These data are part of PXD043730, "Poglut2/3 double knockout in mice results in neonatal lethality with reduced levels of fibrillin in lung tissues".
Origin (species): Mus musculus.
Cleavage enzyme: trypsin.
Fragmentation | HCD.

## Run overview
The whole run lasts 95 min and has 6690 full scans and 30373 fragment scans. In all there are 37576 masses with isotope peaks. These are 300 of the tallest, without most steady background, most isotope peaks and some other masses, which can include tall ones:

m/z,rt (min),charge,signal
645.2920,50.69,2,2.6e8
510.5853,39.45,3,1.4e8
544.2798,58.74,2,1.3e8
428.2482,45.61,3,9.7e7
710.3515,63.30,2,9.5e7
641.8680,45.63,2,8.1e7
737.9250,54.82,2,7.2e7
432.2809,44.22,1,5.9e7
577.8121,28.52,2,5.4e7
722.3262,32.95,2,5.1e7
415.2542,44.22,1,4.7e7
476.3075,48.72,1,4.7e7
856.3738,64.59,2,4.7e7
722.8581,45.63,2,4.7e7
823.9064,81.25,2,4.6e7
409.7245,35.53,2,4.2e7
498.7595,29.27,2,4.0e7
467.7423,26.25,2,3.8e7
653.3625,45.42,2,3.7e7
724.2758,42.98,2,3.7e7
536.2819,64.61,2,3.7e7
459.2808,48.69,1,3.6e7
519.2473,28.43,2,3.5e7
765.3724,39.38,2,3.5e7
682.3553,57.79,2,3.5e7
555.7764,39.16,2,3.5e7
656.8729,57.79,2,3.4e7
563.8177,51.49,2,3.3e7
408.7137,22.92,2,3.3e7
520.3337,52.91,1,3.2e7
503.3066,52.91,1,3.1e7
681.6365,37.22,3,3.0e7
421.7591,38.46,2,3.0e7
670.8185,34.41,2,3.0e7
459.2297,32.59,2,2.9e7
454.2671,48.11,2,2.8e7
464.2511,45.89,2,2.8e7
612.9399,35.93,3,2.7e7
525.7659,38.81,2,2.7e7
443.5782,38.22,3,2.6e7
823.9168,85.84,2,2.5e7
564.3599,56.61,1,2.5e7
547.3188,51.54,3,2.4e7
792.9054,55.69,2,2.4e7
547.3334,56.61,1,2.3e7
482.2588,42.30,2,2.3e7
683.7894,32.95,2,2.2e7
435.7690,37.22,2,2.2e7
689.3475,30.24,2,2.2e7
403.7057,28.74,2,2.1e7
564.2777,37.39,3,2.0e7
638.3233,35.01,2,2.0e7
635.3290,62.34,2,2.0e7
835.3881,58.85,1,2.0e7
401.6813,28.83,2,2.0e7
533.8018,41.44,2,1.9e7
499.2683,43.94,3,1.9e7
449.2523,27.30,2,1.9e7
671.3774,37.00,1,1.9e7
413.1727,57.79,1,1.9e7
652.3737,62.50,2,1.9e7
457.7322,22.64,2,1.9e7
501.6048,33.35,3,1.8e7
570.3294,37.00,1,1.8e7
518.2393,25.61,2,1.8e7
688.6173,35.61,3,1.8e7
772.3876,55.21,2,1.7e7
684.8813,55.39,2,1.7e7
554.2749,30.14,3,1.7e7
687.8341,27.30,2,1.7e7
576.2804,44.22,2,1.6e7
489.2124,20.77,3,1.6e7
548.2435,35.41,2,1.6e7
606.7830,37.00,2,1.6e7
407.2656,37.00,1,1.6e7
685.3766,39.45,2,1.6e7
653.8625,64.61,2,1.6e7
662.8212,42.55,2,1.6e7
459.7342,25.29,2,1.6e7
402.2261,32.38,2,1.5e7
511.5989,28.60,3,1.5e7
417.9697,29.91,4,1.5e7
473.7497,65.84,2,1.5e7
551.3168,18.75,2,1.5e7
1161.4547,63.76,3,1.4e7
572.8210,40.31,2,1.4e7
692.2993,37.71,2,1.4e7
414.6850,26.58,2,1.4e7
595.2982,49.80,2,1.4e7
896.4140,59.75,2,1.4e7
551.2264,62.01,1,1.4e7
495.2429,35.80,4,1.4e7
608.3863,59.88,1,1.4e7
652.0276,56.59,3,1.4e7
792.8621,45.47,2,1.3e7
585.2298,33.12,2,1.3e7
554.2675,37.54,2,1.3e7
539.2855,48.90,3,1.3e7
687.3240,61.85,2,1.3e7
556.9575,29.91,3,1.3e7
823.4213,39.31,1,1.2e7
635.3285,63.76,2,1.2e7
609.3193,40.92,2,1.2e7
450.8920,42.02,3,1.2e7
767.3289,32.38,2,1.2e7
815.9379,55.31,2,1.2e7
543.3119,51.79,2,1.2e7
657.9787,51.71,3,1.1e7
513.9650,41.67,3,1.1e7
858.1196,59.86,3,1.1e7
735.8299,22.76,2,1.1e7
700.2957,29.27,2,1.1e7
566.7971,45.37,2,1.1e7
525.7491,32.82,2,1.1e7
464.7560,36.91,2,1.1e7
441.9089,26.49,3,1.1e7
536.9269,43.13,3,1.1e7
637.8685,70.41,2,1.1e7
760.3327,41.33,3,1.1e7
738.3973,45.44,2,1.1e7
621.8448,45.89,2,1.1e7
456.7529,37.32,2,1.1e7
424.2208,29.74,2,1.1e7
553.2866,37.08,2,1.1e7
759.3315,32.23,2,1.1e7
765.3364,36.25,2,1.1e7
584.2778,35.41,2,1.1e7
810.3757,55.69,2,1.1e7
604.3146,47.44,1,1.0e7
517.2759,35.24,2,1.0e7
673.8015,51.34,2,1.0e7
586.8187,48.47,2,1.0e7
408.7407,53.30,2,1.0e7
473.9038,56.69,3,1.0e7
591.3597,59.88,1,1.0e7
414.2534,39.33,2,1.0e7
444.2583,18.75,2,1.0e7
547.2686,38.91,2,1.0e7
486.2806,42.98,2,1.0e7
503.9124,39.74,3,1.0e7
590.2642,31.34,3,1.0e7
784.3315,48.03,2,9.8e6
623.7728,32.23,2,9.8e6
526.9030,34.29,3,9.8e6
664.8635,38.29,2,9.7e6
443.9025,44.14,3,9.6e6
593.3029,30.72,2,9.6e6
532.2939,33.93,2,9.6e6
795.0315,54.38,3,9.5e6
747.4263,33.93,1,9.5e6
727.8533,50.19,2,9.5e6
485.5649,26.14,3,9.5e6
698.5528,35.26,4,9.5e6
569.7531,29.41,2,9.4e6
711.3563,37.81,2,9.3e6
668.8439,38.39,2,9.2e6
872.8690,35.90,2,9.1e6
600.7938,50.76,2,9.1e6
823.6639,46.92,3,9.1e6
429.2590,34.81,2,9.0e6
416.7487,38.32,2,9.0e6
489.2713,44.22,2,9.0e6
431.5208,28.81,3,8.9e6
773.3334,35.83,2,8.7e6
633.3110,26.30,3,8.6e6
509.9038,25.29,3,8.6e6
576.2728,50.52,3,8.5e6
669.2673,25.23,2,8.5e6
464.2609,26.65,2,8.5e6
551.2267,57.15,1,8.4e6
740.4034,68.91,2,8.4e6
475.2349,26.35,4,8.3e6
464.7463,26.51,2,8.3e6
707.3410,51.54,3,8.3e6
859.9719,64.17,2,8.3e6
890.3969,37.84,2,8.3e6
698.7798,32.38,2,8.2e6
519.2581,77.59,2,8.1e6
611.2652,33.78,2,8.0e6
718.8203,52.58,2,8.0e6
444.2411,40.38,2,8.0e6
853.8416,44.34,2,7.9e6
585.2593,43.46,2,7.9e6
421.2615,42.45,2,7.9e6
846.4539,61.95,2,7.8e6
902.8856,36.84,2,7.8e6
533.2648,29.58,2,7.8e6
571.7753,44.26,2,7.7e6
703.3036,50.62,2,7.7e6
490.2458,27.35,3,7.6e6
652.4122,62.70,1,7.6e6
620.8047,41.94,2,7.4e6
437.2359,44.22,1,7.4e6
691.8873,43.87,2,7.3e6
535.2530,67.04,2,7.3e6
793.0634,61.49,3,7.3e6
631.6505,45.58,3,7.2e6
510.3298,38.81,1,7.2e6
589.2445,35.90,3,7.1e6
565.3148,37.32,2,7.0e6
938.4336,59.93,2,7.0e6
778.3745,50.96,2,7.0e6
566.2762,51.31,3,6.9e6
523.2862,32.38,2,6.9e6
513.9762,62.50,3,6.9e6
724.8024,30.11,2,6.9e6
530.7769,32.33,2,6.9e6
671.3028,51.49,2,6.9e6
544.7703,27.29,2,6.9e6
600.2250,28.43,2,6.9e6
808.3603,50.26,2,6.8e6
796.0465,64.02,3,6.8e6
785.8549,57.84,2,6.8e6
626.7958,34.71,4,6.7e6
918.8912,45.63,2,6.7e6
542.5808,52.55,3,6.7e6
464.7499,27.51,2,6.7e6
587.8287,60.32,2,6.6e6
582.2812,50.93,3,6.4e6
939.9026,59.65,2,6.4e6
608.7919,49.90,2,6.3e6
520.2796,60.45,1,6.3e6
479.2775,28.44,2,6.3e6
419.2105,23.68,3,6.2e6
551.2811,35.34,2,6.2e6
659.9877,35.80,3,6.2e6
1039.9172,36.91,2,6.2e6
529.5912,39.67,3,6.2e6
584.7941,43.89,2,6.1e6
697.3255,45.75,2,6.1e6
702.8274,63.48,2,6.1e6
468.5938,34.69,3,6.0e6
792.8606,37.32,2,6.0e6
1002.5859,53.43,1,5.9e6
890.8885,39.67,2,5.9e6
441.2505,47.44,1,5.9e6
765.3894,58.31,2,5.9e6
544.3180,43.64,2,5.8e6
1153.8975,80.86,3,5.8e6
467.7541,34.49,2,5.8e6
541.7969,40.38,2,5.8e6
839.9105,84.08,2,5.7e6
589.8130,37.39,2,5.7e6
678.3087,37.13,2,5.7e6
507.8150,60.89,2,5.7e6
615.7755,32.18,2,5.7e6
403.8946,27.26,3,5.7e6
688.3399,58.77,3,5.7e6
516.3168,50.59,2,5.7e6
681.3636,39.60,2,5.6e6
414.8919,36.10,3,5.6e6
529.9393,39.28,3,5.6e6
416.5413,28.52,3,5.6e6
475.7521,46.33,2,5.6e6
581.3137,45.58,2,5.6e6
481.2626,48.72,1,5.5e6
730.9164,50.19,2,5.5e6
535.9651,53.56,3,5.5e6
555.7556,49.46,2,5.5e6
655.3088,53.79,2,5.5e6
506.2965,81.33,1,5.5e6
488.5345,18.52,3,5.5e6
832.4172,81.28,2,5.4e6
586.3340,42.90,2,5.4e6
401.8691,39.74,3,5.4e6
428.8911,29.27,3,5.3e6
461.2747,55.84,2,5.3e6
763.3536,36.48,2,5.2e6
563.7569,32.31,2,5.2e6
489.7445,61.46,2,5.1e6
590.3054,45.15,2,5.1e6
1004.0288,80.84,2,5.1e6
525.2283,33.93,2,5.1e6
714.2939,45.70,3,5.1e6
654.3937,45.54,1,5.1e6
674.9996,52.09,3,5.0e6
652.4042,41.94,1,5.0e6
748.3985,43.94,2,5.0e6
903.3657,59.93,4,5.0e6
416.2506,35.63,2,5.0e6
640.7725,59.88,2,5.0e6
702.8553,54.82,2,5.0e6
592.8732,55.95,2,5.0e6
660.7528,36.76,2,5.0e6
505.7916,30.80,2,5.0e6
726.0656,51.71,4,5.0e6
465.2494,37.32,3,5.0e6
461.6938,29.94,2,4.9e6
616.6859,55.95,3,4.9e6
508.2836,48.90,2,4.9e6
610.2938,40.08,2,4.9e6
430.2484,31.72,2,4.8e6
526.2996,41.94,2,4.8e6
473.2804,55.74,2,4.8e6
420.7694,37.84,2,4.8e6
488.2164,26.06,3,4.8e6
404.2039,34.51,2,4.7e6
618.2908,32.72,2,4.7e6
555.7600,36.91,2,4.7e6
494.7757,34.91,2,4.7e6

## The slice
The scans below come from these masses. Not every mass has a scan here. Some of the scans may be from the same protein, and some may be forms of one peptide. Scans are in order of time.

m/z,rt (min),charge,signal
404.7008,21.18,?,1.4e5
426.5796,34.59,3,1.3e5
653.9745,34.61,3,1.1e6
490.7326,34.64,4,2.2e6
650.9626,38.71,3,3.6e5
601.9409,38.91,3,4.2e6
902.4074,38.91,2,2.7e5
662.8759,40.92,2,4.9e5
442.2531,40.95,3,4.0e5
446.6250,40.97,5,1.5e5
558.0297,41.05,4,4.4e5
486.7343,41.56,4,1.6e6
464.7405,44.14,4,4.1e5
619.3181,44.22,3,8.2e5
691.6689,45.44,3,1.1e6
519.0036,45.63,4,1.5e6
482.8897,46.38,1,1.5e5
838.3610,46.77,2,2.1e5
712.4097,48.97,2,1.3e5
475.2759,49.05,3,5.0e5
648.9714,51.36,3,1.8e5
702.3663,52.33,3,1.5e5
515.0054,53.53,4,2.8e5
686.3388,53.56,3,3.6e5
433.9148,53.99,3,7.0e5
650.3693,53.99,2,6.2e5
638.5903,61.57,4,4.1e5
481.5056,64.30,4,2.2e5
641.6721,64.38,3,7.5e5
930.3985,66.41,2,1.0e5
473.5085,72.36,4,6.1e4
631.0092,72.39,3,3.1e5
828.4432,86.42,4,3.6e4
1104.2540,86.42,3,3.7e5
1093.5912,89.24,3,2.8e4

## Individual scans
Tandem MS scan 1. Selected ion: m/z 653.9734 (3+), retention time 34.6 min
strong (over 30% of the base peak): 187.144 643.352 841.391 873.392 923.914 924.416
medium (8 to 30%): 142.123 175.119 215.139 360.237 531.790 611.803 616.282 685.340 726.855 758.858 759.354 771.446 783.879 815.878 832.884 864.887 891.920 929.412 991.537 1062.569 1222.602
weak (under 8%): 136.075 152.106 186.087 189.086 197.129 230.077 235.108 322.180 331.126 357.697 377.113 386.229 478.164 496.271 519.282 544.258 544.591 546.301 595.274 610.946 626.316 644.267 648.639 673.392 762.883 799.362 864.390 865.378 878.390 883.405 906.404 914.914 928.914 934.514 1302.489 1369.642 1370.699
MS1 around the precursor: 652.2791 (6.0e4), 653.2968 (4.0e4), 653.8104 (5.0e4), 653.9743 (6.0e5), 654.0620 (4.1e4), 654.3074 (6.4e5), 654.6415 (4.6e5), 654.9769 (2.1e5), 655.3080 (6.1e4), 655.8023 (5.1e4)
Ranking: {"ITDNM(+15.99)FC(+57.02)AGYKPGEGKR": "99%"}
Source protein: Prothrombin (F2, P00735, Bos taurus), a common contaminant
Peak identities: y6 (643.352), y16++ 13C (924.416), a2 (187.144), y15++ (873.392), y15-CH4SO++ (841.391), y16++ (923.914), y12++ (685.340), y16-CH4SO++ (891.920), b2 (215.139), y1 (175.119), y9 (991.537), y11++ (611.803), y14++ (815.878), y14-CH4SO++ (783.879), y10 (1062.569), y13++ 13C (759.354), y7 (771.446), y11 (1222.602), y13++ (758.858), y13-CH4SO++ (726.855), y3 (360.237), y15-NH3++ (864.887), y16+++ (616.282), y10++ (531.790), y6++ (322.180), y8 (934.514), internal DNM(+15.99) (377.113), y5 (546.301), y16-H2O++ (914.914), imm(Y) (136.075), y14+++ 13C (544.591), y9++ (496.271), y7++ (386.229), internal TDNM(+15.99) (478.164), internal DN (230.077), y14+++ (544.258), internal TDN (331.126), b2-H2O (197.129), y15-H2O++ (864.390)

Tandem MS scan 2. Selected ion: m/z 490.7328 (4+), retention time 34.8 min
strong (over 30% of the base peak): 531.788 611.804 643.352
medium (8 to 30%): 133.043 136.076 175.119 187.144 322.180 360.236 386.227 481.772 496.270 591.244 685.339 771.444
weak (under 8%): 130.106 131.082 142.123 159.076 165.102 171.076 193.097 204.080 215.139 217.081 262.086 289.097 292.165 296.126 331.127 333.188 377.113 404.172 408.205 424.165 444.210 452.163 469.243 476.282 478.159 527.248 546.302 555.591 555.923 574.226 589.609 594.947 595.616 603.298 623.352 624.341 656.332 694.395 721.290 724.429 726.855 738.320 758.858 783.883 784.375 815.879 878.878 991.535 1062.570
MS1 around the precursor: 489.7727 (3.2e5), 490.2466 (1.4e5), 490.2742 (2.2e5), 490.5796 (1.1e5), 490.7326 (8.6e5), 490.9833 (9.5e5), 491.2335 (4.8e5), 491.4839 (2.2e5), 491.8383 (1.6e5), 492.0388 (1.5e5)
The same neutral mass as scan 1, at another charge and at about the same time. The peaks in common include scan 1's y9, y9++, y10, y10++, y11++, y12++, y13++ and y14++.
Ranking: {"ITDNM(+15.99)FC(+57.02)AGYKPGEGKR": "99%"}
Source protein: Prothrombin (F2, P00735, Bos taurus), a common contaminant
Peak identities: y6 (643.352), y10++ (531.788), y11++ (611.804), y9++ (496.270), y12++ (685.339), y6++ (322.180), y7++ (386.227), b5 (591.244), y1 (175.119), imm(Y) (136.076), imm(C(cam)) (133.043), a2 (187.144), y3 (360.236), y7 (771.444), b2 (215.139), b4 (444.210), internal TDNM(+15.99) (478.159), y5 (546.302), y9 (991.535), y14++ (815.879), internal NM(+15.99) (262.086), internal YK (292.165), internal DNM(+15.99) (377.113), y13++ (758.858), internal TD (217.081), y14-CH4SO++ (783.883), internal C(+57.02)AG (289.097), y13-CH4SO++ (726.855), internal PGEGK (469.243), internal TDN (331.127), b6 (738.320), b6-NH3 (721.290), y10 (1062.570), internal C(+57.02)AGY (452.163), y11+++ (408.205), b5-CH4SO (527.248)

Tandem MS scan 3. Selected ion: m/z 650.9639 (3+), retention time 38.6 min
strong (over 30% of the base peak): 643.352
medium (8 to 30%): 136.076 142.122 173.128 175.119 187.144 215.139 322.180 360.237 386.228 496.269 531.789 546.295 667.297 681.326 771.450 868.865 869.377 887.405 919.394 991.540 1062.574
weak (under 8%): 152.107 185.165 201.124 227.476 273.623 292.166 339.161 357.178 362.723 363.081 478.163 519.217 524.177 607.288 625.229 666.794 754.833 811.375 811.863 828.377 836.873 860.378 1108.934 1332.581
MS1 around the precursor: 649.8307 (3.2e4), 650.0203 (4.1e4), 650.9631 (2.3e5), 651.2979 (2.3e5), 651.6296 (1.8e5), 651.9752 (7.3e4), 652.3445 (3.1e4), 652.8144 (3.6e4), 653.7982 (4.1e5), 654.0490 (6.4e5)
Compared with scan 1, the neutral mass is about 9.03 Da lighter. Shared peaks include that scan's y6, y6++, y7, y7++, y9, y9++, y10 and y10++. Shifted by that mass, divided by the ion's charge: that scan's y11++ to 607.288, y15++ to 868.865, y16++ to 919.394.
Ranking: {"ITDNM(+15.99)FC(+47.98)AGYKPGEGKR": "90%"}
Source protein: Prothrombin (F2, P00735, Bos taurus), a common contaminant
Peak identities: y6 (643.352), y16++ (919.394), y9 (991.540), y9++ (496.269), y10++ (531.789), a2 (187.144), y7++ (386.228), y7 (771.450), y1 (175.119), b2 (215.139), y6++ (322.180), y3 (360.237), y10 (1062.574), y15++ (868.865), imm(Y) (136.076), y5 (546.295), internal DNM(+15.99)F (524.177), y11++ (607.288), y15-CH4SO++ (836.873), internal YK (292.166), internal TDNM(+15.99) (478.163)

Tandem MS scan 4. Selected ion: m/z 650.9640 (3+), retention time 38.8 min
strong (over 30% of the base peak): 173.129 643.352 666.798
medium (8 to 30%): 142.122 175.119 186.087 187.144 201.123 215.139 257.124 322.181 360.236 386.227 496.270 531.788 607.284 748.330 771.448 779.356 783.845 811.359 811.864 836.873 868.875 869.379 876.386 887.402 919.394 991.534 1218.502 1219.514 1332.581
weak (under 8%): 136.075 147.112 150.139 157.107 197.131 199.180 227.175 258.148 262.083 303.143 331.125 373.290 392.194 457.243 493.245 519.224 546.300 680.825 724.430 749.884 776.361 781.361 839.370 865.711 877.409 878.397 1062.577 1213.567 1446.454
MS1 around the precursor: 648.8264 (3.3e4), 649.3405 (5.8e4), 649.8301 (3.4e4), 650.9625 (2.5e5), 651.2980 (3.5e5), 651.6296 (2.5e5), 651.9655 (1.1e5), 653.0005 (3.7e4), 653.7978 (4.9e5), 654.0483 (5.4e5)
The same precursor as scan 3 and at about the same time. Recurring here: scan 3's y7++, y9, y9++, y10, y10++, y11++, y15++ and y16++.
Ranking: {"ITDNM(+15.99)FC(+47.98)AGYKPGEGKR": "90%"}
Source protein: Prothrombin (F2, P00735, Bos taurus), a common contaminant
Peak identities: y6 (643.352), y9++ (496.270), y9 (991.534), a2 (187.144), y7 (771.448), y16++ (919.394), y11++ (607.284), y7++ (386.227), y15++ 13C (869.379), y16-CH4SO++ (887.402), y1 (175.119), y6++ (322.181), y10++ (531.788), b2 (215.139), y15++ (868.875), y14++ 13C (811.864), y3 (360.236), y15-CH4SO++ (836.873), y14++ (811.359), y14-CH4SO++ (779.356), imm(Y) (136.075), y10 (1062.577), y12++ (680.825), y5 (546.300), y11 (1213.567), internal TDN (331.125), b2-H2O (197.131), y1-H2O (157.107)

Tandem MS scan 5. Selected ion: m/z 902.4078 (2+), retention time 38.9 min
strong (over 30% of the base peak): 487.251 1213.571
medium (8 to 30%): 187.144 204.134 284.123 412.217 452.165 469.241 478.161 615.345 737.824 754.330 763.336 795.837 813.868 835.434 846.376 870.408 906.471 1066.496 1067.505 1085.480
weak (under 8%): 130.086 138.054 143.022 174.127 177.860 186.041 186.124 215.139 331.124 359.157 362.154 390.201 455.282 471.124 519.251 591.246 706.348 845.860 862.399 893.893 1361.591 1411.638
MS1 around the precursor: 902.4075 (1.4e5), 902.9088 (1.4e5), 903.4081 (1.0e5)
Against scan 1, the neutral mass is about 156.10 Da lighter. The peaks in common include scan 1's b2. Shifted by that mass: scan 1's y3 to 204.134 (y2 here), y5 to 390.201 (y4 here), y6 to 487.251 (y5 here), y7 to 615.345 (y6 here), y9 to 835.434 (y8 here).
Ranking: {"ITDNM(+15.99)FC(+57.02)AGYKPGEGK": "99%"}
Source protein: Prothrombin (F2, P00735, Bos taurus), a common contaminant
Peak identities: y5 (487.251), y11 (1213.571), y8 (835.434), y2 (204.134), y6 (615.345), prec-CH4SO++ (870.408), y5-H2O (469.241), y9 (906.471), y10 13C (1067.505), y10 (1066.496), internal TDNM(+15.99) (478.161), a2 (187.144), y15-CH4SO++ (813.868), internal PGE (284.123), y13++ (737.824), internal KPGE (412.217), y15++ (845.860), prec-NH3++ (893.893), b2 (215.139), y4 (390.201), y2-H2O (186.124), b5 (591.246), y1-NH3 (130.086), internal TDN (331.124)

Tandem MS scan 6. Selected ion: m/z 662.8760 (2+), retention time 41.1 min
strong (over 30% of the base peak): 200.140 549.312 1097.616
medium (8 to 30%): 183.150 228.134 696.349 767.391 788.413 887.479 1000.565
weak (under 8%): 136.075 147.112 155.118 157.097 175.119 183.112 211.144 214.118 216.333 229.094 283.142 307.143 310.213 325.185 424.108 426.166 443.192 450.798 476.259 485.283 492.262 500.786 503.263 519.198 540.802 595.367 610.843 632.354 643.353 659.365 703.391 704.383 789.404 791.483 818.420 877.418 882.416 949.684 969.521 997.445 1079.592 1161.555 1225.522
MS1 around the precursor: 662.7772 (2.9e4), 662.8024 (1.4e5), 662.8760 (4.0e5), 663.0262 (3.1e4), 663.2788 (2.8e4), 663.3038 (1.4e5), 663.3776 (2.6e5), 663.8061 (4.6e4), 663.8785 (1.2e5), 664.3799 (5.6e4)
Ranking: {"NLPLVERPVC(+57.02)K": "95%", "NLPIVERPVC(+57.02)K": "5%"}
Leucine and isoleucine cannot be told apart here.
Source protein: Prothrombin (F2, P00735, Bos taurus), a common contaminant
Peak identities (top candidate): y9++ (549.312), y9 (1097.616), a2 (200.140), y7 (887.479), y6 (788.413), internal LP-CO (183.150), y8 (1000.565), b2 (228.134), internal LP (211.144), y5 (659.365), b3 (325.185), internal PLV (310.213), y2 (307.143), y8++ (500.786), y8-NH3++ (492.262), y9-H2O (1079.592), y9-NH3++ (540.802), y4 (503.263), y1 (147.112)

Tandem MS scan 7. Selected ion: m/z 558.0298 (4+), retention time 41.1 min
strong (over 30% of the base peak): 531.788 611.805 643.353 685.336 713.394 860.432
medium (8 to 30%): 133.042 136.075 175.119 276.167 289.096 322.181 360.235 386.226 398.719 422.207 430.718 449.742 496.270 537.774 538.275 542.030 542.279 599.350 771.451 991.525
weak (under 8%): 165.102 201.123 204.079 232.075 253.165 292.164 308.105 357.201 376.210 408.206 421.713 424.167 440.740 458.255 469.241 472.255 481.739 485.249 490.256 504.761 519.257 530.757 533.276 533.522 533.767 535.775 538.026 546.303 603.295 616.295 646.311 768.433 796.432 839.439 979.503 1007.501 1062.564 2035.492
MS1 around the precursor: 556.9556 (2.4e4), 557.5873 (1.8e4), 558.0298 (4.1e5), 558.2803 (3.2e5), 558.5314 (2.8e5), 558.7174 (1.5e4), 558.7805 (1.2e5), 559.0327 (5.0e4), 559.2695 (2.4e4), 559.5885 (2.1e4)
Relative to scan 2, the neutral mass is about 269.19 Da heavier. Shared peaks include that scan's y7++, y9, y9++, y10, y10++, y11++, y11+++ and y12++. Moved by the same mass: that scan's b4 to 713.394 (b6 here), b5 to 860.432 (b7 here), b6 to 1007.501 (b8 here).
Ranking: {"IRITDNM(+15.99)FC(+57.02)AGYKPGEGKR": "99%"}
Source protein: Prothrombin (F2, P00735, Bos taurus), a common contaminant
Peak identities: y6 (643.353), y10++ (531.788), y11++ (611.805), b6 (713.394), b7 (860.432), y12++ (685.336), y9++ (496.270), b7++ (430.718), b5 (599.350), y6++ (322.181), prec-CH4SO++++ 13C (542.279), y1 (175.119), prec-CH4SO++++ (542.030), internal C(+57.02)AG (289.096), y3 (360.235), imm(Y) (136.075), y9 (991.525), y7 (771.451), imm(C(cam)) (133.042), b7-NH3++ (422.207), y7++ (386.226), internal C(+57.02)A (232.075), b7-H2O++ (421.713), y5 (546.303), b2-NH3 (253.165), b8 (1007.501), y10 (1062.564), b6++ (357.201), y11-NH3++ (603.295), a8 (979.503), b7-CH4SO (796.432), internal C(+57.02)A-CO (204.079), internal YK (292.164), y11+++ (408.206), internal PGEGK (469.241), internal FC(+57.02) (308.105), y4-NH3 (472.255)

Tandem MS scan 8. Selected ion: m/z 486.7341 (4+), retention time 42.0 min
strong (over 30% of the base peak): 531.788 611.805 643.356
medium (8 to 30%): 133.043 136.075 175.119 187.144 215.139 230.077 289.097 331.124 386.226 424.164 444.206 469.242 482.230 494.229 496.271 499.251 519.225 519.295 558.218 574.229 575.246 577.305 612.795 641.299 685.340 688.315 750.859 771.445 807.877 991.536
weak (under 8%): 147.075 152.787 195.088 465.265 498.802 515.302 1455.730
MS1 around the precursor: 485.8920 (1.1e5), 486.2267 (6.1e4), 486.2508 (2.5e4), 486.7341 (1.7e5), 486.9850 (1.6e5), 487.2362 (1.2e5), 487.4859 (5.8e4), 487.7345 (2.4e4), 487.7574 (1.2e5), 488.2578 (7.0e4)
Against scan 1, the neutral mass is about 15.99 Da lighter. Shared peaks include that scan's y6, y7, y7++, y9, y9++, y10++, y11++ and y12++. Shifted by that mass, divided by the ion's charge: scan 1's y13++ to 750.859, y14++ to 807.877.
Ranking: {"ITDNMFC(+57.02)AGYKPGEGKR": "99%"}
Source protein: Prothrombin (F2, P00735, Bos taurus), a common contaminant
Peak identities: y6 (643.356), y11++ (611.805), y10++ (531.788), y9++ (496.271), imm(Y) (136.075), b5 (575.246), y12++ (685.340), imm(C(cam)) (133.043), y1 (175.119), y14++ (807.877), internal DN (230.077), a2 (187.144), y7++ (386.226), internal PGEGK (469.242), internal TDN (331.124), y7 (771.445), y9 (991.536), internal C(+57.02)AG (289.097), prec-H2O++++ (482.230), b2 (215.139), b5-NH3 (558.218), b4 (444.206), y13++ (750.859)

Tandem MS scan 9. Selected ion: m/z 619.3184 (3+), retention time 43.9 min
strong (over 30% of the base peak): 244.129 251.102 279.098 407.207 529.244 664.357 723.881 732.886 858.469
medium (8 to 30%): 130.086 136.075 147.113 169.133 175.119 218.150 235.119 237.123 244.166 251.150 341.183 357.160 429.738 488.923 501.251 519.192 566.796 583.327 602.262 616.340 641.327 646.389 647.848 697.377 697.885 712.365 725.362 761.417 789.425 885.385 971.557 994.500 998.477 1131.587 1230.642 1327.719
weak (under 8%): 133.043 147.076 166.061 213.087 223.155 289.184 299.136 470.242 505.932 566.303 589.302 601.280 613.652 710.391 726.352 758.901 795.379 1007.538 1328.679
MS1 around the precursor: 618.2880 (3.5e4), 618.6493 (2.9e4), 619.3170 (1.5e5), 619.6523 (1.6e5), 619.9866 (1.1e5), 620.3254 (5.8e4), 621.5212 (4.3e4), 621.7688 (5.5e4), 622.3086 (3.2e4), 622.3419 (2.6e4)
Ranking: {"DYIHPVC(+57.02)LPDKQTAAK": "99%"}
Source protein: Prothrombin (F2, P00735, Bos taurus), a common contaminant
Peak identities: y12++ (664.357), y8 (858.469), a2 (251.102), b2 (279.098), y13++ (732.886), internal DK (244.129), y13-H2O++ (723.881), b4 (529.244), y13+++ (488.923), internal PVC(+57.02) (357.160), y8++ (429.738), b7 (885.385), y1 (147.113), internal IH (251.150), b6 (725.362), b8 (998.477), y1-NH3 (130.086), internal HP (235.119), y10 (1131.587), y7 (761.417), y6 (646.389), imm(Y) (136.075), y14++ (789.425), y9 (971.557), y12 (1327.719), y2 (218.150), internal PDKQTA (641.327), y11 (1230.642), internal PDK (341.183), y10++ (566.303), imm(C(cam)) (133.043), prec-NH3+++ (613.652), internal IH-CO (223.155), y3 (289.184), internal PVC(+57.02)L (470.242), internal PD (213.087)

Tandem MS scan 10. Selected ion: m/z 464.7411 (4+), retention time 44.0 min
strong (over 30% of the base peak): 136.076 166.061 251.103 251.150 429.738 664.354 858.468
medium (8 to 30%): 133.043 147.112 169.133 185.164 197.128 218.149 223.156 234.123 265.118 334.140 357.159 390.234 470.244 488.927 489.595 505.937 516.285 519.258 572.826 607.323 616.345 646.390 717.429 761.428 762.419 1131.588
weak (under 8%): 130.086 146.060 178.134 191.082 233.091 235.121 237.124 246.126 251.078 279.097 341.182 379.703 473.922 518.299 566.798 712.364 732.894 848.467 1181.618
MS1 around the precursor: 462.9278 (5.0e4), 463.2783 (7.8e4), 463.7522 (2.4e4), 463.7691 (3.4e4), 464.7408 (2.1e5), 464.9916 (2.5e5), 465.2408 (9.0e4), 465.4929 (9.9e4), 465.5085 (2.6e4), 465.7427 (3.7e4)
Same neutral mass as scan 9, in a different charge state and at about the same time. Shared peaks include scan 9's y2, y6, y8, y8++, y10, y12++, y13++ and y13+++.
Ranking: {"DYIHPVC(+57.02)LPDKQTAAK": "99%"}
Source protein: Prothrombin (F2, P00735, Bos taurus), a common contaminant
Peak identities: a2 (251.103), y12++ (664.354), internal IH (251.150), y8 (858.468), imm(Y) (136.076), y8++ (429.738), y6 (646.390), y13+++ (488.927), internal PVC(+57.02) (357.159), internal PV-CO (169.133), y10 (1131.588), y4 (390.234), internal IH-CO (223.156), y1 (147.112), internal PV (197.128), y2 (218.149), imm(C(cam)) (133.043), internal PVC(+57.02)L (470.244), y11-NH3++ (607.323), b2 (279.097), y13++ (732.894), y1-NH3 (130.086), y5 (518.299), internal PDK (341.182)

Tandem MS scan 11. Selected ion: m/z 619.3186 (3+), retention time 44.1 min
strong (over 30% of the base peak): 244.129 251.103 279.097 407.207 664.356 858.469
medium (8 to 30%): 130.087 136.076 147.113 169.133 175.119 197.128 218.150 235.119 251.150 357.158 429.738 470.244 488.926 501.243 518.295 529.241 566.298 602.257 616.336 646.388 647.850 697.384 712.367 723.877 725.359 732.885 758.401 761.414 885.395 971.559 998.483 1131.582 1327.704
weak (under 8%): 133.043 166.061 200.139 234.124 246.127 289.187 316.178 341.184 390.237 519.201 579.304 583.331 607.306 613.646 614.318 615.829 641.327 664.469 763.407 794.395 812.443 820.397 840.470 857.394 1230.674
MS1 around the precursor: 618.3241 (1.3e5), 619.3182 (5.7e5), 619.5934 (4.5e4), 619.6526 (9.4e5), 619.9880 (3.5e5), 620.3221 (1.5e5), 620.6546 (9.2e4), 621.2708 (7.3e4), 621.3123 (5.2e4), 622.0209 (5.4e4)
The same precursor as scan 9 and at about the same time. Shared peaks include that scan's y8++, y9, y10, y10++, y12, y12++, y13++ and y13+++.
Ranking: {"DYIHPVC(+57.02)LPDKQTAAK": "99%"}
Source protein: Prothrombin (F2, P00735, Bos taurus), a common contaminant
Peak identities: y12++ (664.356), y8 (858.469), a2 (251.103), internal DK (244.129), b2 (279.097), b4 (529.241), y13-H2O++ (723.877), b7 (885.395), y13++ (732.885), y13+++ (488.926), y8++ (429.738), y1 (147.113), y7 (761.414), internal PVC(+57.02) (357.158), y1-NH3 (130.087), internal PV-CO (169.133), y2 (218.150), y10++ (566.298), internal IH (251.150), y6 (646.388), b6 (725.359), a4 (501.243), y10 (1131.582), b8 (998.483), internal PVC(+57.02)L (470.244), y9 (971.559), internal HP (235.119), y5 (518.295), y12 (1327.704), imm(Y) (136.076), internal PV (197.128), y4 (390.237), imm(C(cam)) (133.043), y11++ (615.829), internal PDKQTA (641.327), y3 (289.187), a7 (857.394), y2-H2O (200.139), prec-NH3+++ (613.646), internal PDK (341.184)

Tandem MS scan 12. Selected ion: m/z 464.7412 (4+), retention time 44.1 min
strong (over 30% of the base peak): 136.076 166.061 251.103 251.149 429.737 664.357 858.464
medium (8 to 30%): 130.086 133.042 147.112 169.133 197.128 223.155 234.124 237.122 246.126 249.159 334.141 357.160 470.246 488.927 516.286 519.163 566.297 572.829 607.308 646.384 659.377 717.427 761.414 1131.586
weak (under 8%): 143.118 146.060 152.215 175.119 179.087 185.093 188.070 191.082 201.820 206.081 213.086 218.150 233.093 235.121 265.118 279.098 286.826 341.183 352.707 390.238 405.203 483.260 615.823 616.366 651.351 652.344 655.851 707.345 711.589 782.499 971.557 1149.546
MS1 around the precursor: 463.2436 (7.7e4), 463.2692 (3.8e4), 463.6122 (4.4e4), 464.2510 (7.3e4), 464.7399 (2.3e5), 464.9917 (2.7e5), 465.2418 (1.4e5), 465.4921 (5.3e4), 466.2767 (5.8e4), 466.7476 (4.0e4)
Same precursor as scan 10 and at about the same time. Recurring here: scan 10's y2, y4, y6, y8, y8++, y10, y12++ and y13+++.
Ranking: {"DYIHPVC(+57.02)LPDKQTAAK": "99%"}
Source protein: Prothrombin (F2, P00735, Bos taurus), a common contaminant
Peak identities: a2 (251.103), y12++ (664.357), y8++ (429.737), internal IH (251.149), imm(Y) (136.076), y8 (858.464), y13+++ (488.927), internal PVC(+57.02) (357.160), y10++ (566.297), internal PV-CO (169.133), internal IH-CO (223.155), y10 (1131.586), y1 (147.112), imm(C(cam)) (133.042), y1-NH3 (130.086), y7 (761.414), y6 (646.384), internal PVC(+57.02)L (470.246), y11-NH3++ (607.308), internal PV (197.128), y2 (218.150), y12-NH3++ (655.851), internal PDK (341.183), b2 (279.098), y4 (390.238), y9 (971.557), internal PD-CO (185.093), b6-H2O (707.345), internal PD (213.086), y8+++ (286.826), y11++ (615.823), internal HP (235.121)

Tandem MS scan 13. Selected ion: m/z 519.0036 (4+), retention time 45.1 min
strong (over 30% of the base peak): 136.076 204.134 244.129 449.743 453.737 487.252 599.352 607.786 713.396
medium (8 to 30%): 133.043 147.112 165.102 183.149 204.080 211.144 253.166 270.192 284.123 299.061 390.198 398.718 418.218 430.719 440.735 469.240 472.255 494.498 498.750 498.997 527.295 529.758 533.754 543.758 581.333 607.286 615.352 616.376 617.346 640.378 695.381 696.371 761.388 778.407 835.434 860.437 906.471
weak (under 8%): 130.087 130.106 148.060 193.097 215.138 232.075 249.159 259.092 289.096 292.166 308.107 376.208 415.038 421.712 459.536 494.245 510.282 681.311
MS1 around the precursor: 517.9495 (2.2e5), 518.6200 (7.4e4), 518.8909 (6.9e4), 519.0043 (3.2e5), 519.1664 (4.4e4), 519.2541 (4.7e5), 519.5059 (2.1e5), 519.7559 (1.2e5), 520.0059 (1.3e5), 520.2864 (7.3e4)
Against scan 7, this peptide measures about 156.10 Da lighter. Shared peaks include scan 7's b5, b6, b7 and b7++. Moved by the same mass, divided by the ion's charge: that scan's y3 to 204.134 (y2 here), y5 to 390.198 (y4 here), y6 to 487.252 (y5 here), y6++ to 244.129 (y5++ here), y7 to 615.352 (y6 here).
Ranking: {"IRITDNM(+15.99)FC(+57.02)AGYKPGEGK": "99%"}
Source protein: Prothrombin (F2, P00735, Bos taurus), a common contaminant
Peak identities: y5 (487.252), b6 (713.396), b5 (599.352), y5++ (244.129), y9++ (453.737), imm(Y) (136.076), y2 (204.134), y10++ (533.754), y11++ (607.286), y8 (835.434), y9 (906.471), y4 (390.198), y5-H2O (469.240), y8++ (418.218), internal C(+57.02)A-CO (204.080), y6 (615.352), b2 (270.192), b2-NH3 (253.166), y7-NH3 (761.388), b5-H2O (581.333), y1 (147.112), b6-NH3 (696.371), imm(C(cam)) (133.043), b7++ (430.719), internal PGE (284.123), y7 (778.407), b7 (860.437), b6-H2O (695.381), internal FC(+57.02) (308.107), internal IT (215.138), y1-NH3 (130.087), internal YK (292.166), internal C(+57.02)A (232.075), internal C(+57.02)AG (289.096), b7-H2O++ (421.712)

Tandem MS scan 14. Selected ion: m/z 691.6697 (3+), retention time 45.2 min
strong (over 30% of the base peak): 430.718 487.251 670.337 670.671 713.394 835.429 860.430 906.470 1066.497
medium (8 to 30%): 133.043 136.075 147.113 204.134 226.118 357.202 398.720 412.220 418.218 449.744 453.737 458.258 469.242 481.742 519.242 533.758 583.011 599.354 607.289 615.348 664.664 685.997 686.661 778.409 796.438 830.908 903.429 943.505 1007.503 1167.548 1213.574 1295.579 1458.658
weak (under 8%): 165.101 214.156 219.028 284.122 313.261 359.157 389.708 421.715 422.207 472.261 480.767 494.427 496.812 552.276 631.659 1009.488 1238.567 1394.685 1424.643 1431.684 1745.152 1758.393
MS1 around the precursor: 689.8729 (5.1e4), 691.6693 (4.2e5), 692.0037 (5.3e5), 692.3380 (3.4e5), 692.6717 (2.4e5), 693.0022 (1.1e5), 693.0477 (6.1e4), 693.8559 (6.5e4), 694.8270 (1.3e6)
The same neutral mass as scan 13, at another charge and at about the same time. The peaks in common include scan 13's y6, y7, y8, y8++, y9, y9++, y10++ and y11++.
Ranking: {"IRITDNM(+15.99)FC(+57.02)AGYKPGEGK": "99%"}
Source protein: Prothrombin (F2, P00735, Bos taurus), a common contaminant
Peak identities: y5 (487.251), y9 (906.470), b7 (860.430), y8 (835.429), prec-CH4SO+++ 13C (670.671), b6 (713.394), b7++ (430.718), y10 (1066.497), prec-CH4SO+++ (670.337), y6 (615.348), y2 (204.134), b8 (1007.503), y7 (778.409), b5 (599.354), b7-CH4SO (796.438), imm(C(cam)) (133.043), imm(Y) (136.075), y10++ (533.758), b6++ (357.202), y5-H2O (469.242), y11 (1213.574), b12 (1458.658), prec-NH3+++ (685.997), internal KPGE (412.220), y9++ (453.737), y1 (147.113), y11++ (607.289), y8++ (418.218), b11 (1295.579), b8-CH4SO (943.505), b7-H2O++ (421.715), b10 (1238.567), b7-NH3++ (422.207), internal PGE (284.122), y7++ (389.708)

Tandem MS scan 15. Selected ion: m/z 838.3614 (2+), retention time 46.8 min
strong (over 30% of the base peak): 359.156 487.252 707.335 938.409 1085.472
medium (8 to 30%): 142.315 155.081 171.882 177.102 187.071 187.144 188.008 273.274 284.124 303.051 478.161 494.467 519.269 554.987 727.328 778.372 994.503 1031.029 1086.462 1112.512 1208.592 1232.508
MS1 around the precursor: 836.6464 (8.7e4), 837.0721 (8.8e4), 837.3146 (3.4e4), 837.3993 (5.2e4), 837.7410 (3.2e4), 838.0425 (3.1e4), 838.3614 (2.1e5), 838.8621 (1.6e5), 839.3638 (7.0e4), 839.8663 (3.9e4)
Relative to scan 5, this peptide measures about 128.09 Da lighter. Shifted by that mass: that scan's y5 to 359.156 (y4 here), y6 to 487.252 (y5 here), y8 to 707.335 (y7 here), y9 to 778.372 (y8 here), y10 to 938.409 (y9 here).
Ranking: {"ITDNM(+15.99)FC(+57.02)AGYKPGEG": "99%"}
Source protein: Prothrombin (F2, P00735, Bos taurus), a common contaminant
Peak identities: y4 (359.156), y5 (487.252), y9 (938.409), y10 (1085.472), y7 (707.335), internal PGE (284.124), a2 (187.144), y8 (778.372), internal PG (155.081), y11 (1232.508), internal TDNM(+15.99) (478.161), y2-H2O (187.071)

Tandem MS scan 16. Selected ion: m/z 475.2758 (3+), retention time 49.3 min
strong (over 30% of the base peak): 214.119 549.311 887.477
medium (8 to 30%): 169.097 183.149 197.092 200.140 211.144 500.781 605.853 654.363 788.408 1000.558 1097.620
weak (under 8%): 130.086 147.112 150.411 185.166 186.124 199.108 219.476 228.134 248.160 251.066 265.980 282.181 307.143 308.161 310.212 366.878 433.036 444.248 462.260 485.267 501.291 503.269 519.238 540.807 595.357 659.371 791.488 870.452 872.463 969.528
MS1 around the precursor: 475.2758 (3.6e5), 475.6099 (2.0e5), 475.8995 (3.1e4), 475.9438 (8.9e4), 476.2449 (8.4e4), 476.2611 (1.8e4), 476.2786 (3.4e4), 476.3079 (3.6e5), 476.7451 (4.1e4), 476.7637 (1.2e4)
Relative to scan 6, the neutral mass is about 99.07 Da heavier. Recurring here: scan 6's y4, y5, y6, y7, y8, y8++, y9 and y9++.
Ranking: {"VNLPLVERPVC(+57.02)K": "95%", "VNLPIVERPVC(+57.02)K": "5%"}
Leucine and isoleucine cannot be told apart here.
Source protein: Prothrombin (F2, P00735, Bos taurus), a common contaminant
Peak identities (top candidate): y9++ (549.311), b2 (214.119), y7 (887.477), y8++ (500.781), y8 (1000.558), internal LP-CO (183.149), y6 (788.408), internal LP (211.144), internal NL-CO (200.140), y9 (1097.620), y10++ (605.853), b2-NH3 (197.092), y11-NH3++ (654.363), y2 (307.143), b9-NH3++ (501.291), a2 (186.124), y1 (147.112), internal NL (228.134), y4 (503.269), y5 (659.371), y7-NH3 (870.452), internal PLV (310.212), internal PLVER (595.357), y7++ (444.248), y9-NH3++ (540.807), y1-NH3 (130.086)

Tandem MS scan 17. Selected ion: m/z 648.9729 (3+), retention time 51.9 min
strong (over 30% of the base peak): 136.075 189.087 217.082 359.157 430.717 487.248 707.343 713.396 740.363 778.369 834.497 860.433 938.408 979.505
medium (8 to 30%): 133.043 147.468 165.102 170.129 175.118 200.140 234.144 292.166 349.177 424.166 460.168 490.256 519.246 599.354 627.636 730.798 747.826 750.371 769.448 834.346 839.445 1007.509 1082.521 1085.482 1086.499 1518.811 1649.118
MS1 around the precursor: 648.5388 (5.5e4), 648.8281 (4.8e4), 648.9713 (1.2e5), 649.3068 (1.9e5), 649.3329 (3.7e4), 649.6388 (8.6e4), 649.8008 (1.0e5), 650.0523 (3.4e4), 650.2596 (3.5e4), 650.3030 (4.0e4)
Against scan 13, this peptide measures about 128.09 Da lighter. The peaks in common include that scan's b5, b6, b7 and b7++. Moved by the same mass: that scan's y5 to 359.157 (y4 here), y8 to 707.343 (y7 here), y9 to 778.369 (y8 here).
Ranking: {"IRITDNM(+15.99)FC(+57.02)AGYKPGEG": "99%"}
Source protein: Prothrombin (F2, P00735, Bos taurus), a common contaminant
Peak identities: b7 (860.433), b7++ (430.717), b6 (713.396), y8 (778.369), y4 (359.157), y7 (707.343), y9 (938.408), imm(Y) (136.075), internal TD (217.082), internal TD-CO (189.087), y5 (487.248), a8 (979.505), y10 (1085.482), b8 (1007.509), prec-CH4SO+++ (627.636), b5 (599.354), imm(C(cam)) (133.043), internal YK (292.166)

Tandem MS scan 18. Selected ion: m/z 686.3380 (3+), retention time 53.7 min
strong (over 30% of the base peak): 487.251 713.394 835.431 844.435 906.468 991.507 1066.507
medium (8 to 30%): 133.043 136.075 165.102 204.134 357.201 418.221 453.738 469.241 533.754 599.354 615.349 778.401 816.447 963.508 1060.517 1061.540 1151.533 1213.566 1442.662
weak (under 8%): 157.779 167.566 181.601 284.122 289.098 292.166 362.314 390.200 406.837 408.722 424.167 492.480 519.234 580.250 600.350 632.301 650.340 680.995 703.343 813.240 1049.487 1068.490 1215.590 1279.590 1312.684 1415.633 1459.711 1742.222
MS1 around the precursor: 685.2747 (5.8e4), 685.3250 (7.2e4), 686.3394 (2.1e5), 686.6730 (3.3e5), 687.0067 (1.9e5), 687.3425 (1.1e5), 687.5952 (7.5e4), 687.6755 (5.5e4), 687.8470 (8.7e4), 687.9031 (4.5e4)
Against scan 13, this peptide measures about 15.99 Da lighter. Shared peaks include that scan's y4, y5, y6, y8, y8++, y9, y9++ and y10++. Moved by the same mass: scan 13's b7 to 844.435.
Ranking: {"IRITDNMFC(+57.02)AGYKPGEGK": "99%"}
Source protein: Prothrombin (F2, P00735, Bos taurus), a common contaminant
Peak identities: b7 (844.435), y5 (487.251), b6 (713.394), y8 (835.431), y9 (906.468), y10 (1066.507), b8 (991.507), y2 (204.134), imm(C(cam)) (133.043), b5 (599.354), y6 (615.349), b12 (1442.662), imm(Y) (136.075), y11 (1213.566), y10++ (533.754), y9++ (453.738), a8 (963.508), b6++ (357.201), y8++ (418.221), b9 (1151.533), y5-H2O (469.241), b11 (1279.590), y4 (390.200), internal C(+57.02)AG (289.098), internal PGE (284.122), internal YK (292.166)

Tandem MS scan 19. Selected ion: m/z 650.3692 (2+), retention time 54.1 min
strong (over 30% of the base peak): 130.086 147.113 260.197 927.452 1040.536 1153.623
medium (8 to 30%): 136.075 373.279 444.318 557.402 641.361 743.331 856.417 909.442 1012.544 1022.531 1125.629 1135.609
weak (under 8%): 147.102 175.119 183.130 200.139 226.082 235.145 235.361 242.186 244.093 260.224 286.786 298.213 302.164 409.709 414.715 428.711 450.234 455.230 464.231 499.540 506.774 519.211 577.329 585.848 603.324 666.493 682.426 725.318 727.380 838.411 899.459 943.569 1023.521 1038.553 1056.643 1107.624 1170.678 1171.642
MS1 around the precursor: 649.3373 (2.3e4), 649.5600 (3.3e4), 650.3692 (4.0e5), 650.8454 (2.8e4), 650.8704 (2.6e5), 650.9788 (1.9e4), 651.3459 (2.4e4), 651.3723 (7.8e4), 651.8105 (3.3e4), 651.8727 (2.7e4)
Ranking: {"ENLDRDIALLK": "99%"}
Source protein: Prothrombin (F2, P00735, Bos taurus), a common contaminant
Peak identities: b9 (1040.536), b8 (927.452), y1 (147.113), b10 (1153.623), y2 (260.197), y1-NH3 (130.086), a9 (1012.544), prec-H2O++ (641.361), a10 (1125.629), b6 (743.331), b8-H2O (909.442), y3 (373.279), b9-H2O (1022.531), y5 (557.402), b7 (856.417), b10-H2O (1135.609), y4 (444.318), y2-H2O (242.186), y10++ (585.848), b7-H2O (838.411), b8++ (464.231), a8 (899.459), b7++ (428.711), b2-H2O (226.082), b2 (244.093), b6-H2O (725.318), y10-NH3++ (577.329), y9 (1056.643), internal IAL (298.213), y10 (1170.678), b8-H2O++ (455.230)

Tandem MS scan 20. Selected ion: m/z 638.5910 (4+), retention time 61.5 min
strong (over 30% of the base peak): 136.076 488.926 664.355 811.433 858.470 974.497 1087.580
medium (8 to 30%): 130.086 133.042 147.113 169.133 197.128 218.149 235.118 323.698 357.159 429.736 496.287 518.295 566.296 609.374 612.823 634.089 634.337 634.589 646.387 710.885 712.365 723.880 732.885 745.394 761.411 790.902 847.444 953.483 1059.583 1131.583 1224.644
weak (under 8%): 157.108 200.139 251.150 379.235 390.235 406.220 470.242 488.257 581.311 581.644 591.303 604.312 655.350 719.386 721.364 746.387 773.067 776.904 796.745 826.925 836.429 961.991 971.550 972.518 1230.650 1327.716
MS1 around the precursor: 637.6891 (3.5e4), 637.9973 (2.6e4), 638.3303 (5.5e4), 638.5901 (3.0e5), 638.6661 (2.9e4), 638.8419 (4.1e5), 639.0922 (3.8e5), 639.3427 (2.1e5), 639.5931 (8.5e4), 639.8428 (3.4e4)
Compared with scan 12, this peptide measures about 695.40 Da heavier. Recurring here: scan 12's y7, y8, y8++, y9, y10, y10++, y12++ and y13+++. Moved by the same mass: that scan's b2 to 974.497 (b8 here).
Ranking: {"RPIELSDYIHPVC(+57.02)LPDKQTAAK": "99%"}
Source protein: Prothrombin (F2, P00735, Bos taurus), a common contaminant
Peak identities: y12++ (664.355), b9 (1087.580), b7 (811.433), y8 (858.470), b8 (974.497), imm(Y) (136.076), y13+++ (488.926), y13++ (732.885), y1 (147.113), b13++ (790.902), b10++ (612.823), y13-H2O++ (723.880), y8++ (429.736), y1-NH3 (130.086), internal PVC(+57.02) (357.159), b14++ (847.444), b10 (1224.644), y10 (1131.583), b4 (496.287), a9 (1059.583), prec-NH3++++ (634.337), b16++ (953.483), prec-NH3++++ 13C (634.589), b12++ (710.885), y10++ (566.296), y6 (646.387), y7 (761.411), internal PV-CO (169.133), y6++ (323.698), internal PV (197.128), b5 (609.374), y2 (218.149), imm(C(cam)) (133.042), prec-H2O++++ (634.089), internal HP (235.118), y5 (518.295), internal PVC(+57.02)L (470.242), y4 (390.235), y11 (1230.650), y12-H2O++ (655.350), internal IH (251.150), b7++ (406.220), y12 (1327.716), y2-H2O (200.139), b10-NH3++ (604.312), y9 (971.550)

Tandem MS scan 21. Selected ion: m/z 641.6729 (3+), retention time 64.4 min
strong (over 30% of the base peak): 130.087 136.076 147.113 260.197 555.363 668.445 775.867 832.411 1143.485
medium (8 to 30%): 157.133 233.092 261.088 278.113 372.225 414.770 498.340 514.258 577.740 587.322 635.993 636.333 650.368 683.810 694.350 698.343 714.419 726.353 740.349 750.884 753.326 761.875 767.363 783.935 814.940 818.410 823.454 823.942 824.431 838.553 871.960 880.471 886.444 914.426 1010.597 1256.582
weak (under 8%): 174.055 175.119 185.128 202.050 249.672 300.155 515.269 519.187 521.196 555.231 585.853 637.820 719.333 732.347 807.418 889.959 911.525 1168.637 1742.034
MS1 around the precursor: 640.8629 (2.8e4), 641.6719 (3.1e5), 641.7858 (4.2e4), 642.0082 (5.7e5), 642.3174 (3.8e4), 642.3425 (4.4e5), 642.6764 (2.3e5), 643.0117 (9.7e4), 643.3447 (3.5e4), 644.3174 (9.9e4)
Relative to scan 19, the neutral mass is about 623.27 Da heavier. Shared peaks include scan 19's y1, y2 and y10++. Moved by the same mass, divided by the ion's charge: that scan's b7++ to 740.349 (b11++ here), b8++ to 775.867 (b12++ here).
Ranking: {"YNW(+31.99)KENLDRDIALLK": "90%"}
Source protein: Prothrombin (F2, P00735, Bos taurus), a common contaminant
Peak identities: imm(Y) (136.076), y1 (147.113), b12++ (775.867), b13++ (832.411), y1-NH3 (130.087), y2 (260.197), y12++ (714.419), b2 (278.113), y14++ (880.471), b12-NH3++ (767.363), y11++ (650.368), y13++ (823.454), b10++ (683.810), internal IA-CO (157.133), prec-NH3+++ 13C (636.333), y14-NH3++ (871.960), y14+++ (587.322), b11++ (740.349), y13-NH3++ (814.940), b2-NH3 (261.088), b5 (753.326), y7++ (414.770), prec-NH3+++ (635.993), y10++ (585.853), internal IA (185.128), internal DIA (300.155)

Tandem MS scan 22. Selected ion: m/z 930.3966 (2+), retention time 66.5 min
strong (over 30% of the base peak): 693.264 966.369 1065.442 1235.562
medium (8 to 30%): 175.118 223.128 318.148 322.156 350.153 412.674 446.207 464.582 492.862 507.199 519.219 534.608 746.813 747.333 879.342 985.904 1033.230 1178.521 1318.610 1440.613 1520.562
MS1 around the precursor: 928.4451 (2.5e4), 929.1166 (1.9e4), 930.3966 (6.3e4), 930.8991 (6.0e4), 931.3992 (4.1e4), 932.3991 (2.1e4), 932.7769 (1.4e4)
Ranking: {"WYQM(+15.99)GIVSWGEGC(+57.02)DR": "99%"}
Source protein: Prothrombin (F2, P00735, Bos taurus), a common contaminant
Peak identities: y9 (1065.442), y8 (966.369), y6 (693.264), y11 (1235.562), y7 (879.342), y13-H2O++ (746.813), y4 (507.199), a2 (322.156), y10 (1178.521), internal QM(+15.99)GI (446.207), y1 (175.118), b2 (350.153), internal M(+15.99)GI (318.148)

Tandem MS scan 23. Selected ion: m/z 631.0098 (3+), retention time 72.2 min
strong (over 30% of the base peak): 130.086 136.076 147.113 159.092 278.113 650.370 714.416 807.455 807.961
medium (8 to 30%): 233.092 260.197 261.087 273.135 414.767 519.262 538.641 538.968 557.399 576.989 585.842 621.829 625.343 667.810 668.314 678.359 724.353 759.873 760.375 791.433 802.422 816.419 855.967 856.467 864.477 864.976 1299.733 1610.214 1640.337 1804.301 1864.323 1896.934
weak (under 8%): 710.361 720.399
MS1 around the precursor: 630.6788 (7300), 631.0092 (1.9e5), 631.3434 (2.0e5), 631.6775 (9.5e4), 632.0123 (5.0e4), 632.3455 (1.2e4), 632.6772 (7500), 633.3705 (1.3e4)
Relative to scan 21, this peptide measures about 31.99 Da lighter. Shared peaks include scan 21's b2, y1, y2, y7++, y10++, y11++ and y12++. Moved by the same mass, divided by the ion's charge: that scan's b10++ to 667.810, b11++ to 724.353, b12++ to 759.873, b13++ to 816.419, y13++ to 807.455.
Ranking: {"YNWKENLDRDIALLK": "99%"}
Source protein: Prothrombin (F2, P00735, Bos taurus), a common contaminant
Peak identities: imm(Y) (136.076), y12++ (714.416), y1 (147.113), b2 (278.113), y13++ 13C (807.961), y1-NH3 (130.086), imm(W) (159.092), y13++ (807.455), y11++ (650.370), y2 (260.197), b12++ 13C (760.375), b13++ (816.419), b12++ (759.873), y13+++ (538.641), y14++ 13C (864.976), y14++ (864.477), b2-NH3 (261.087), b10++ 13C (668.314), y14-NH3++ 13C (856.467), b11++ (724.353), b10++ (667.810), y7++ (414.767), y5 (557.399), y10++ (585.842), y11 (1299.733), y14-NH3++ (855.967)

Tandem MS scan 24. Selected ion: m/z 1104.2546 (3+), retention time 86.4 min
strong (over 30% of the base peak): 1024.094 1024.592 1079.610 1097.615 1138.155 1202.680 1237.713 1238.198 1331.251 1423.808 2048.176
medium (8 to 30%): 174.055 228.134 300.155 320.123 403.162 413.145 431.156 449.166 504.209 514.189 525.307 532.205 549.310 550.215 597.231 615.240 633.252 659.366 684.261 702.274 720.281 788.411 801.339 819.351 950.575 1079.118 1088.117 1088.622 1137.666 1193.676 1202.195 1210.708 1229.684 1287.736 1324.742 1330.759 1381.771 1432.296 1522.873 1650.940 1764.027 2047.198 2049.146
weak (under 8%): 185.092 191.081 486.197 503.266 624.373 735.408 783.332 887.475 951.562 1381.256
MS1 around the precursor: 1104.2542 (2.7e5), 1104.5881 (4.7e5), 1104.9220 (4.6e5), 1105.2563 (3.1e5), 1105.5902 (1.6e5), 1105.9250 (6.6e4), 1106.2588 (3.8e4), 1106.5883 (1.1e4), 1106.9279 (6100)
Compared with scan 16, the neutral mass is about 1886.94 Da heavier. Shared peaks include scan 16's y4, y5, y6, y7, y9 and y9++.
Ranking: {"ETW(+31.99)TTSVAEVQPSVLQVVNLPLVERPVC(+57.02)K": "85%"}
Source protein: Prothrombin (F2, P00735, Bos taurus), a common contaminant
Peak identities: y18++ 13C (1024.592), y9 (1097.615), y18++ (1024.094), y22++ (1237.713), y12 (1423.808), y9-H2O (1079.610), y11 (1324.742), b3-H2O (431.156), b4-H2O (532.205), y18 (2047.198), y13 (1522.873), y15 (1764.027), y9++ (549.310), y14 (1650.940), b5-H2O (633.252), y21++ (1202.195), y24++ (1330.759), b7-H2O (819.351), y10 (1210.708), y6 (788.411), internal PSVLQ (525.307), y20++ (1137.666), y5 (659.366), internal TW(+31.99) (320.123), y19++ (1088.117), y10-NH3 (1193.676), y19-H2O++ (1079.118), b6-H2O (720.281), b4 (550.215), internal VAE (300.155), b3 (449.166), internal VQ (228.134), y4 (503.266), internal PSVLQV (624.373), internal PS (185.092), y7 (887.475), y25++ (1381.256)

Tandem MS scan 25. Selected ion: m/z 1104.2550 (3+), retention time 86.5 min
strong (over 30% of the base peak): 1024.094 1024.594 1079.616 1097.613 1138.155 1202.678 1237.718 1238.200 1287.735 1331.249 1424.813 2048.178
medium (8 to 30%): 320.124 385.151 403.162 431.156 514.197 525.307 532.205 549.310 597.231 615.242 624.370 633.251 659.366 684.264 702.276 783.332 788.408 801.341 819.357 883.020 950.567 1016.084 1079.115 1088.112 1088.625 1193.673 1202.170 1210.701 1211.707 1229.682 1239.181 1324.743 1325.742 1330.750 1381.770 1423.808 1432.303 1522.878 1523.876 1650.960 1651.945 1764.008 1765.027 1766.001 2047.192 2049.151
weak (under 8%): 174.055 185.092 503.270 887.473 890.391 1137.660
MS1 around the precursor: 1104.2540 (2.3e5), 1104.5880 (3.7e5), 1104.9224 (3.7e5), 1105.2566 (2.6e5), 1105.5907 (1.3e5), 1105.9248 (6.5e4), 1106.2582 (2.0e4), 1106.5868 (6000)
Same precursor as scan 24 and at about the same time. The peaks in common include that scan's y15, y18, y18++, y19++, y20++, y21++, y22++ and y24++.
Ranking: {"ETW(+31.99)TTSVAEVQPSVLQVVNLPLVERPVC(+57.02)K": "85%"}
Source protein: Prothrombin (F2, P00735, Bos taurus), a common contaminant
Peak identities: y18++ 13C (1024.594), y9 (1097.613), y18++ (1024.094), y9-H2O (1079.616), y24++ 13C (1331.249), y22++ (1237.718), y12 13C (1424.813), y12 (1423.808), y11 13C (1325.742), y11 (1324.743), b4-H2O (532.205), y13 13C (1523.876), b3-H2O (431.156), b5-H2O (633.251), y14 (1650.960), y18 (2047.192), y6 (788.408), y19++ (1088.112), y13 (1522.878), y24++ (1330.750), internal PSVLQV (624.370), y9++ (549.310), y10-NH3 (1193.673), y5 (659.366), y21++ (1202.170), y15 (1764.008), y10 13C (1211.707), y19-H2O++ (1079.115), b7-H2O (819.357), y10 (1210.701), y4 (503.270), y20++ (1137.660), y7 (887.473), b8-H2O (890.391)

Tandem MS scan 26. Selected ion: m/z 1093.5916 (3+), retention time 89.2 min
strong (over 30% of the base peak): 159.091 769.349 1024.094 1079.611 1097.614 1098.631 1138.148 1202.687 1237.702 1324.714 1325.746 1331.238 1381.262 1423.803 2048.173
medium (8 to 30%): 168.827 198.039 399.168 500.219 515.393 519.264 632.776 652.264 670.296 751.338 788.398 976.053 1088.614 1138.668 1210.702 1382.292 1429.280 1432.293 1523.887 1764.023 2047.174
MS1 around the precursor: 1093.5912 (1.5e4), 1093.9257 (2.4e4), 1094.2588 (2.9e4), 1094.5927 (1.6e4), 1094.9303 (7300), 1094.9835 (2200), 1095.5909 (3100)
Against scan 24, this peptide measures about 31.99 Da lighter. The peaks in common include scan 24's y10, y11, y12, y15, y18, y18++, y22++ and y25++.
Ranking: {"ETWTTSVAEVQPSVLQVVNLPLVERPVC(+57.02)K": "90%"}
Source protein: Prothrombin (F2, P00735, Bos taurus), a common contaminant
Peak identities: y18++ (1024.094), y9 (1097.614), y22++ (1237.702), imm(W) (159.091), y12 (1423.803), y18 13C (2048.173), y9-H2O (1079.611), y11 (1324.714), y25++ (1381.262), y18 (2047.174), y15 (1764.023), b4-H2O (500.219), b3-H2O (399.168), y6 (788.398), y10 (1210.702)

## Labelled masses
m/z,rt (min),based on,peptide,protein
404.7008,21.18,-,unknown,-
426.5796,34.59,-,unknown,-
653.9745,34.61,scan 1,ITDNM(+15.99)FC(+57.02)AGYKPGEGKR,"F2 of Bos taurus, a contaminant"
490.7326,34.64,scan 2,ITDNM(+15.99)FC(+57.02)AGYKPGEGKR,"F2 of Bos taurus, a contaminant"
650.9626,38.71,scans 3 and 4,ITDNM(+15.99)FC(+47.98)AGYKPGEGKR,"F2 of Bos taurus, a contaminant"
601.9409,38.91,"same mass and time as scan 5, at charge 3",ITDNM(+15.99)FC(+57.02)AGYKPGEGK,"F2 of Bos taurus, a contaminant"
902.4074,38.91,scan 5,ITDNM(+15.99)FC(+57.02)AGYKPGEGK,"F2 of Bos taurus, a contaminant"
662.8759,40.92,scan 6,NLPLVERPVC(+57.02)K,"F2 of Bos taurus, a contaminant"
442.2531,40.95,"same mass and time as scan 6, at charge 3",NLPLVERPVC(+57.02)K,"F2 of Bos taurus, a contaminant"
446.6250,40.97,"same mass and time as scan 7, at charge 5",IRITDNM(+15.99)FC(+57.02)AGYKPGEGKR,"F2 of Bos taurus, a contaminant"
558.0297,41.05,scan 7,IRITDNM(+15.99)FC(+57.02)AGYKPGEGKR,"F2 of Bos taurus, a contaminant"
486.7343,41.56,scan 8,ITDNMFC(+57.02)AGYKPGEGKR,"F2 of Bos taurus, a contaminant"
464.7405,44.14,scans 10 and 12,DYIHPVC(+57.02)LPDKQTAAK,"F2 of Bos taurus, a contaminant"
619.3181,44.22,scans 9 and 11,DYIHPVC(+57.02)LPDKQTAAK,"F2 of Bos taurus, a contaminant"
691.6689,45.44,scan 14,IRITDNM(+15.99)FC(+57.02)AGYKPGEGK,"F2 of Bos taurus, a contaminant"
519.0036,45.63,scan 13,IRITDNM(+15.99)FC(+57.02)AGYKPGEGK,"F2 of Bos taurus, a contaminant"
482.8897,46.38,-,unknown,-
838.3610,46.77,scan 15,ITDNM(+15.99)FC(+57.02)AGYKPGEG,"F2 of Bos taurus, a contaminant"
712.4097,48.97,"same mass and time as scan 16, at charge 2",VNLPLVERPVC(+57.02)K,"F2 of Bos taurus, a contaminant"
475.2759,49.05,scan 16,VNLPLVERPVC(+57.02)K,"F2 of Bos taurus, a contaminant"
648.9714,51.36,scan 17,IRITDNM(+15.99)FC(+57.02)AGYKPGEG,"F2 of Bos taurus, a contaminant"
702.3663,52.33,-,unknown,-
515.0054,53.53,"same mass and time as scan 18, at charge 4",IRITDNMFC(+57.02)AGYKPGEGK,"F2 of Bos taurus, a contaminant"
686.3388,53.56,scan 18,IRITDNMFC(+57.02)AGYKPGEGK,"F2 of Bos taurus, a contaminant"
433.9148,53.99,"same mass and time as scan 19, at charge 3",ENLDRDIALLK,"F2 of Bos taurus, a contaminant"
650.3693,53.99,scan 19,ENLDRDIALLK,"F2 of Bos taurus, a contaminant"
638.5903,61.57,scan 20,RPIELSDYIHPVC(+57.02)LPDKQTAAK,"F2 of Bos taurus, a contaminant"
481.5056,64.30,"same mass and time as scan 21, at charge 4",YNW(+31.99)KENLDRDIALLK,"F2 of Bos taurus, a contaminant"
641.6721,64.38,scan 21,YNW(+31.99)KENLDRDIALLK,"F2 of Bos taurus, a contaminant"
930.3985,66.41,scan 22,WYQM(+15.99)GIVSWGEGC(+57.02)DR,"F2 of Bos taurus, a contaminant"
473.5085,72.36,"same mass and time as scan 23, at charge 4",YNWKENLDRDIALLK,"F2 of Bos taurus, a contaminant"
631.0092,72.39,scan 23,YNWKENLDRDIALLK,"F2 of Bos taurus, a contaminant"
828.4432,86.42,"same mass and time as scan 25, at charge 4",ETW(+31.99)TTSVAEVQPSVLQVVNLPLVERPVC(+57.02)K,"F2 of Bos taurus, a contaminant"
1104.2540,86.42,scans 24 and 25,ETW(+31.99)TTSVAEVQPSVLQVVNLPLVERPVC(+57.02)K,"F2 of Bos taurus, a contaminant"
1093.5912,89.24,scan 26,ETWTTSVAEVQPSVLQVVNLPLVERPVC(+57.02)K,"F2 of Bos taurus, a contaminant"

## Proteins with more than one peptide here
- Scans 1, 2, 3, 4, 5, 6, 7, 8, 9, 10, 11, 12, 13, 14, 15, 16, 17, 18, 19, 20, 21, 22, 23, 24, 25 and 26: 14 peptides of Prothrombin (F2, P00735, Bos taurus), a common contaminant. These scans cover residues 456-470, 473-494, 512-540, 545-563 and 585-599 of its 625 residues.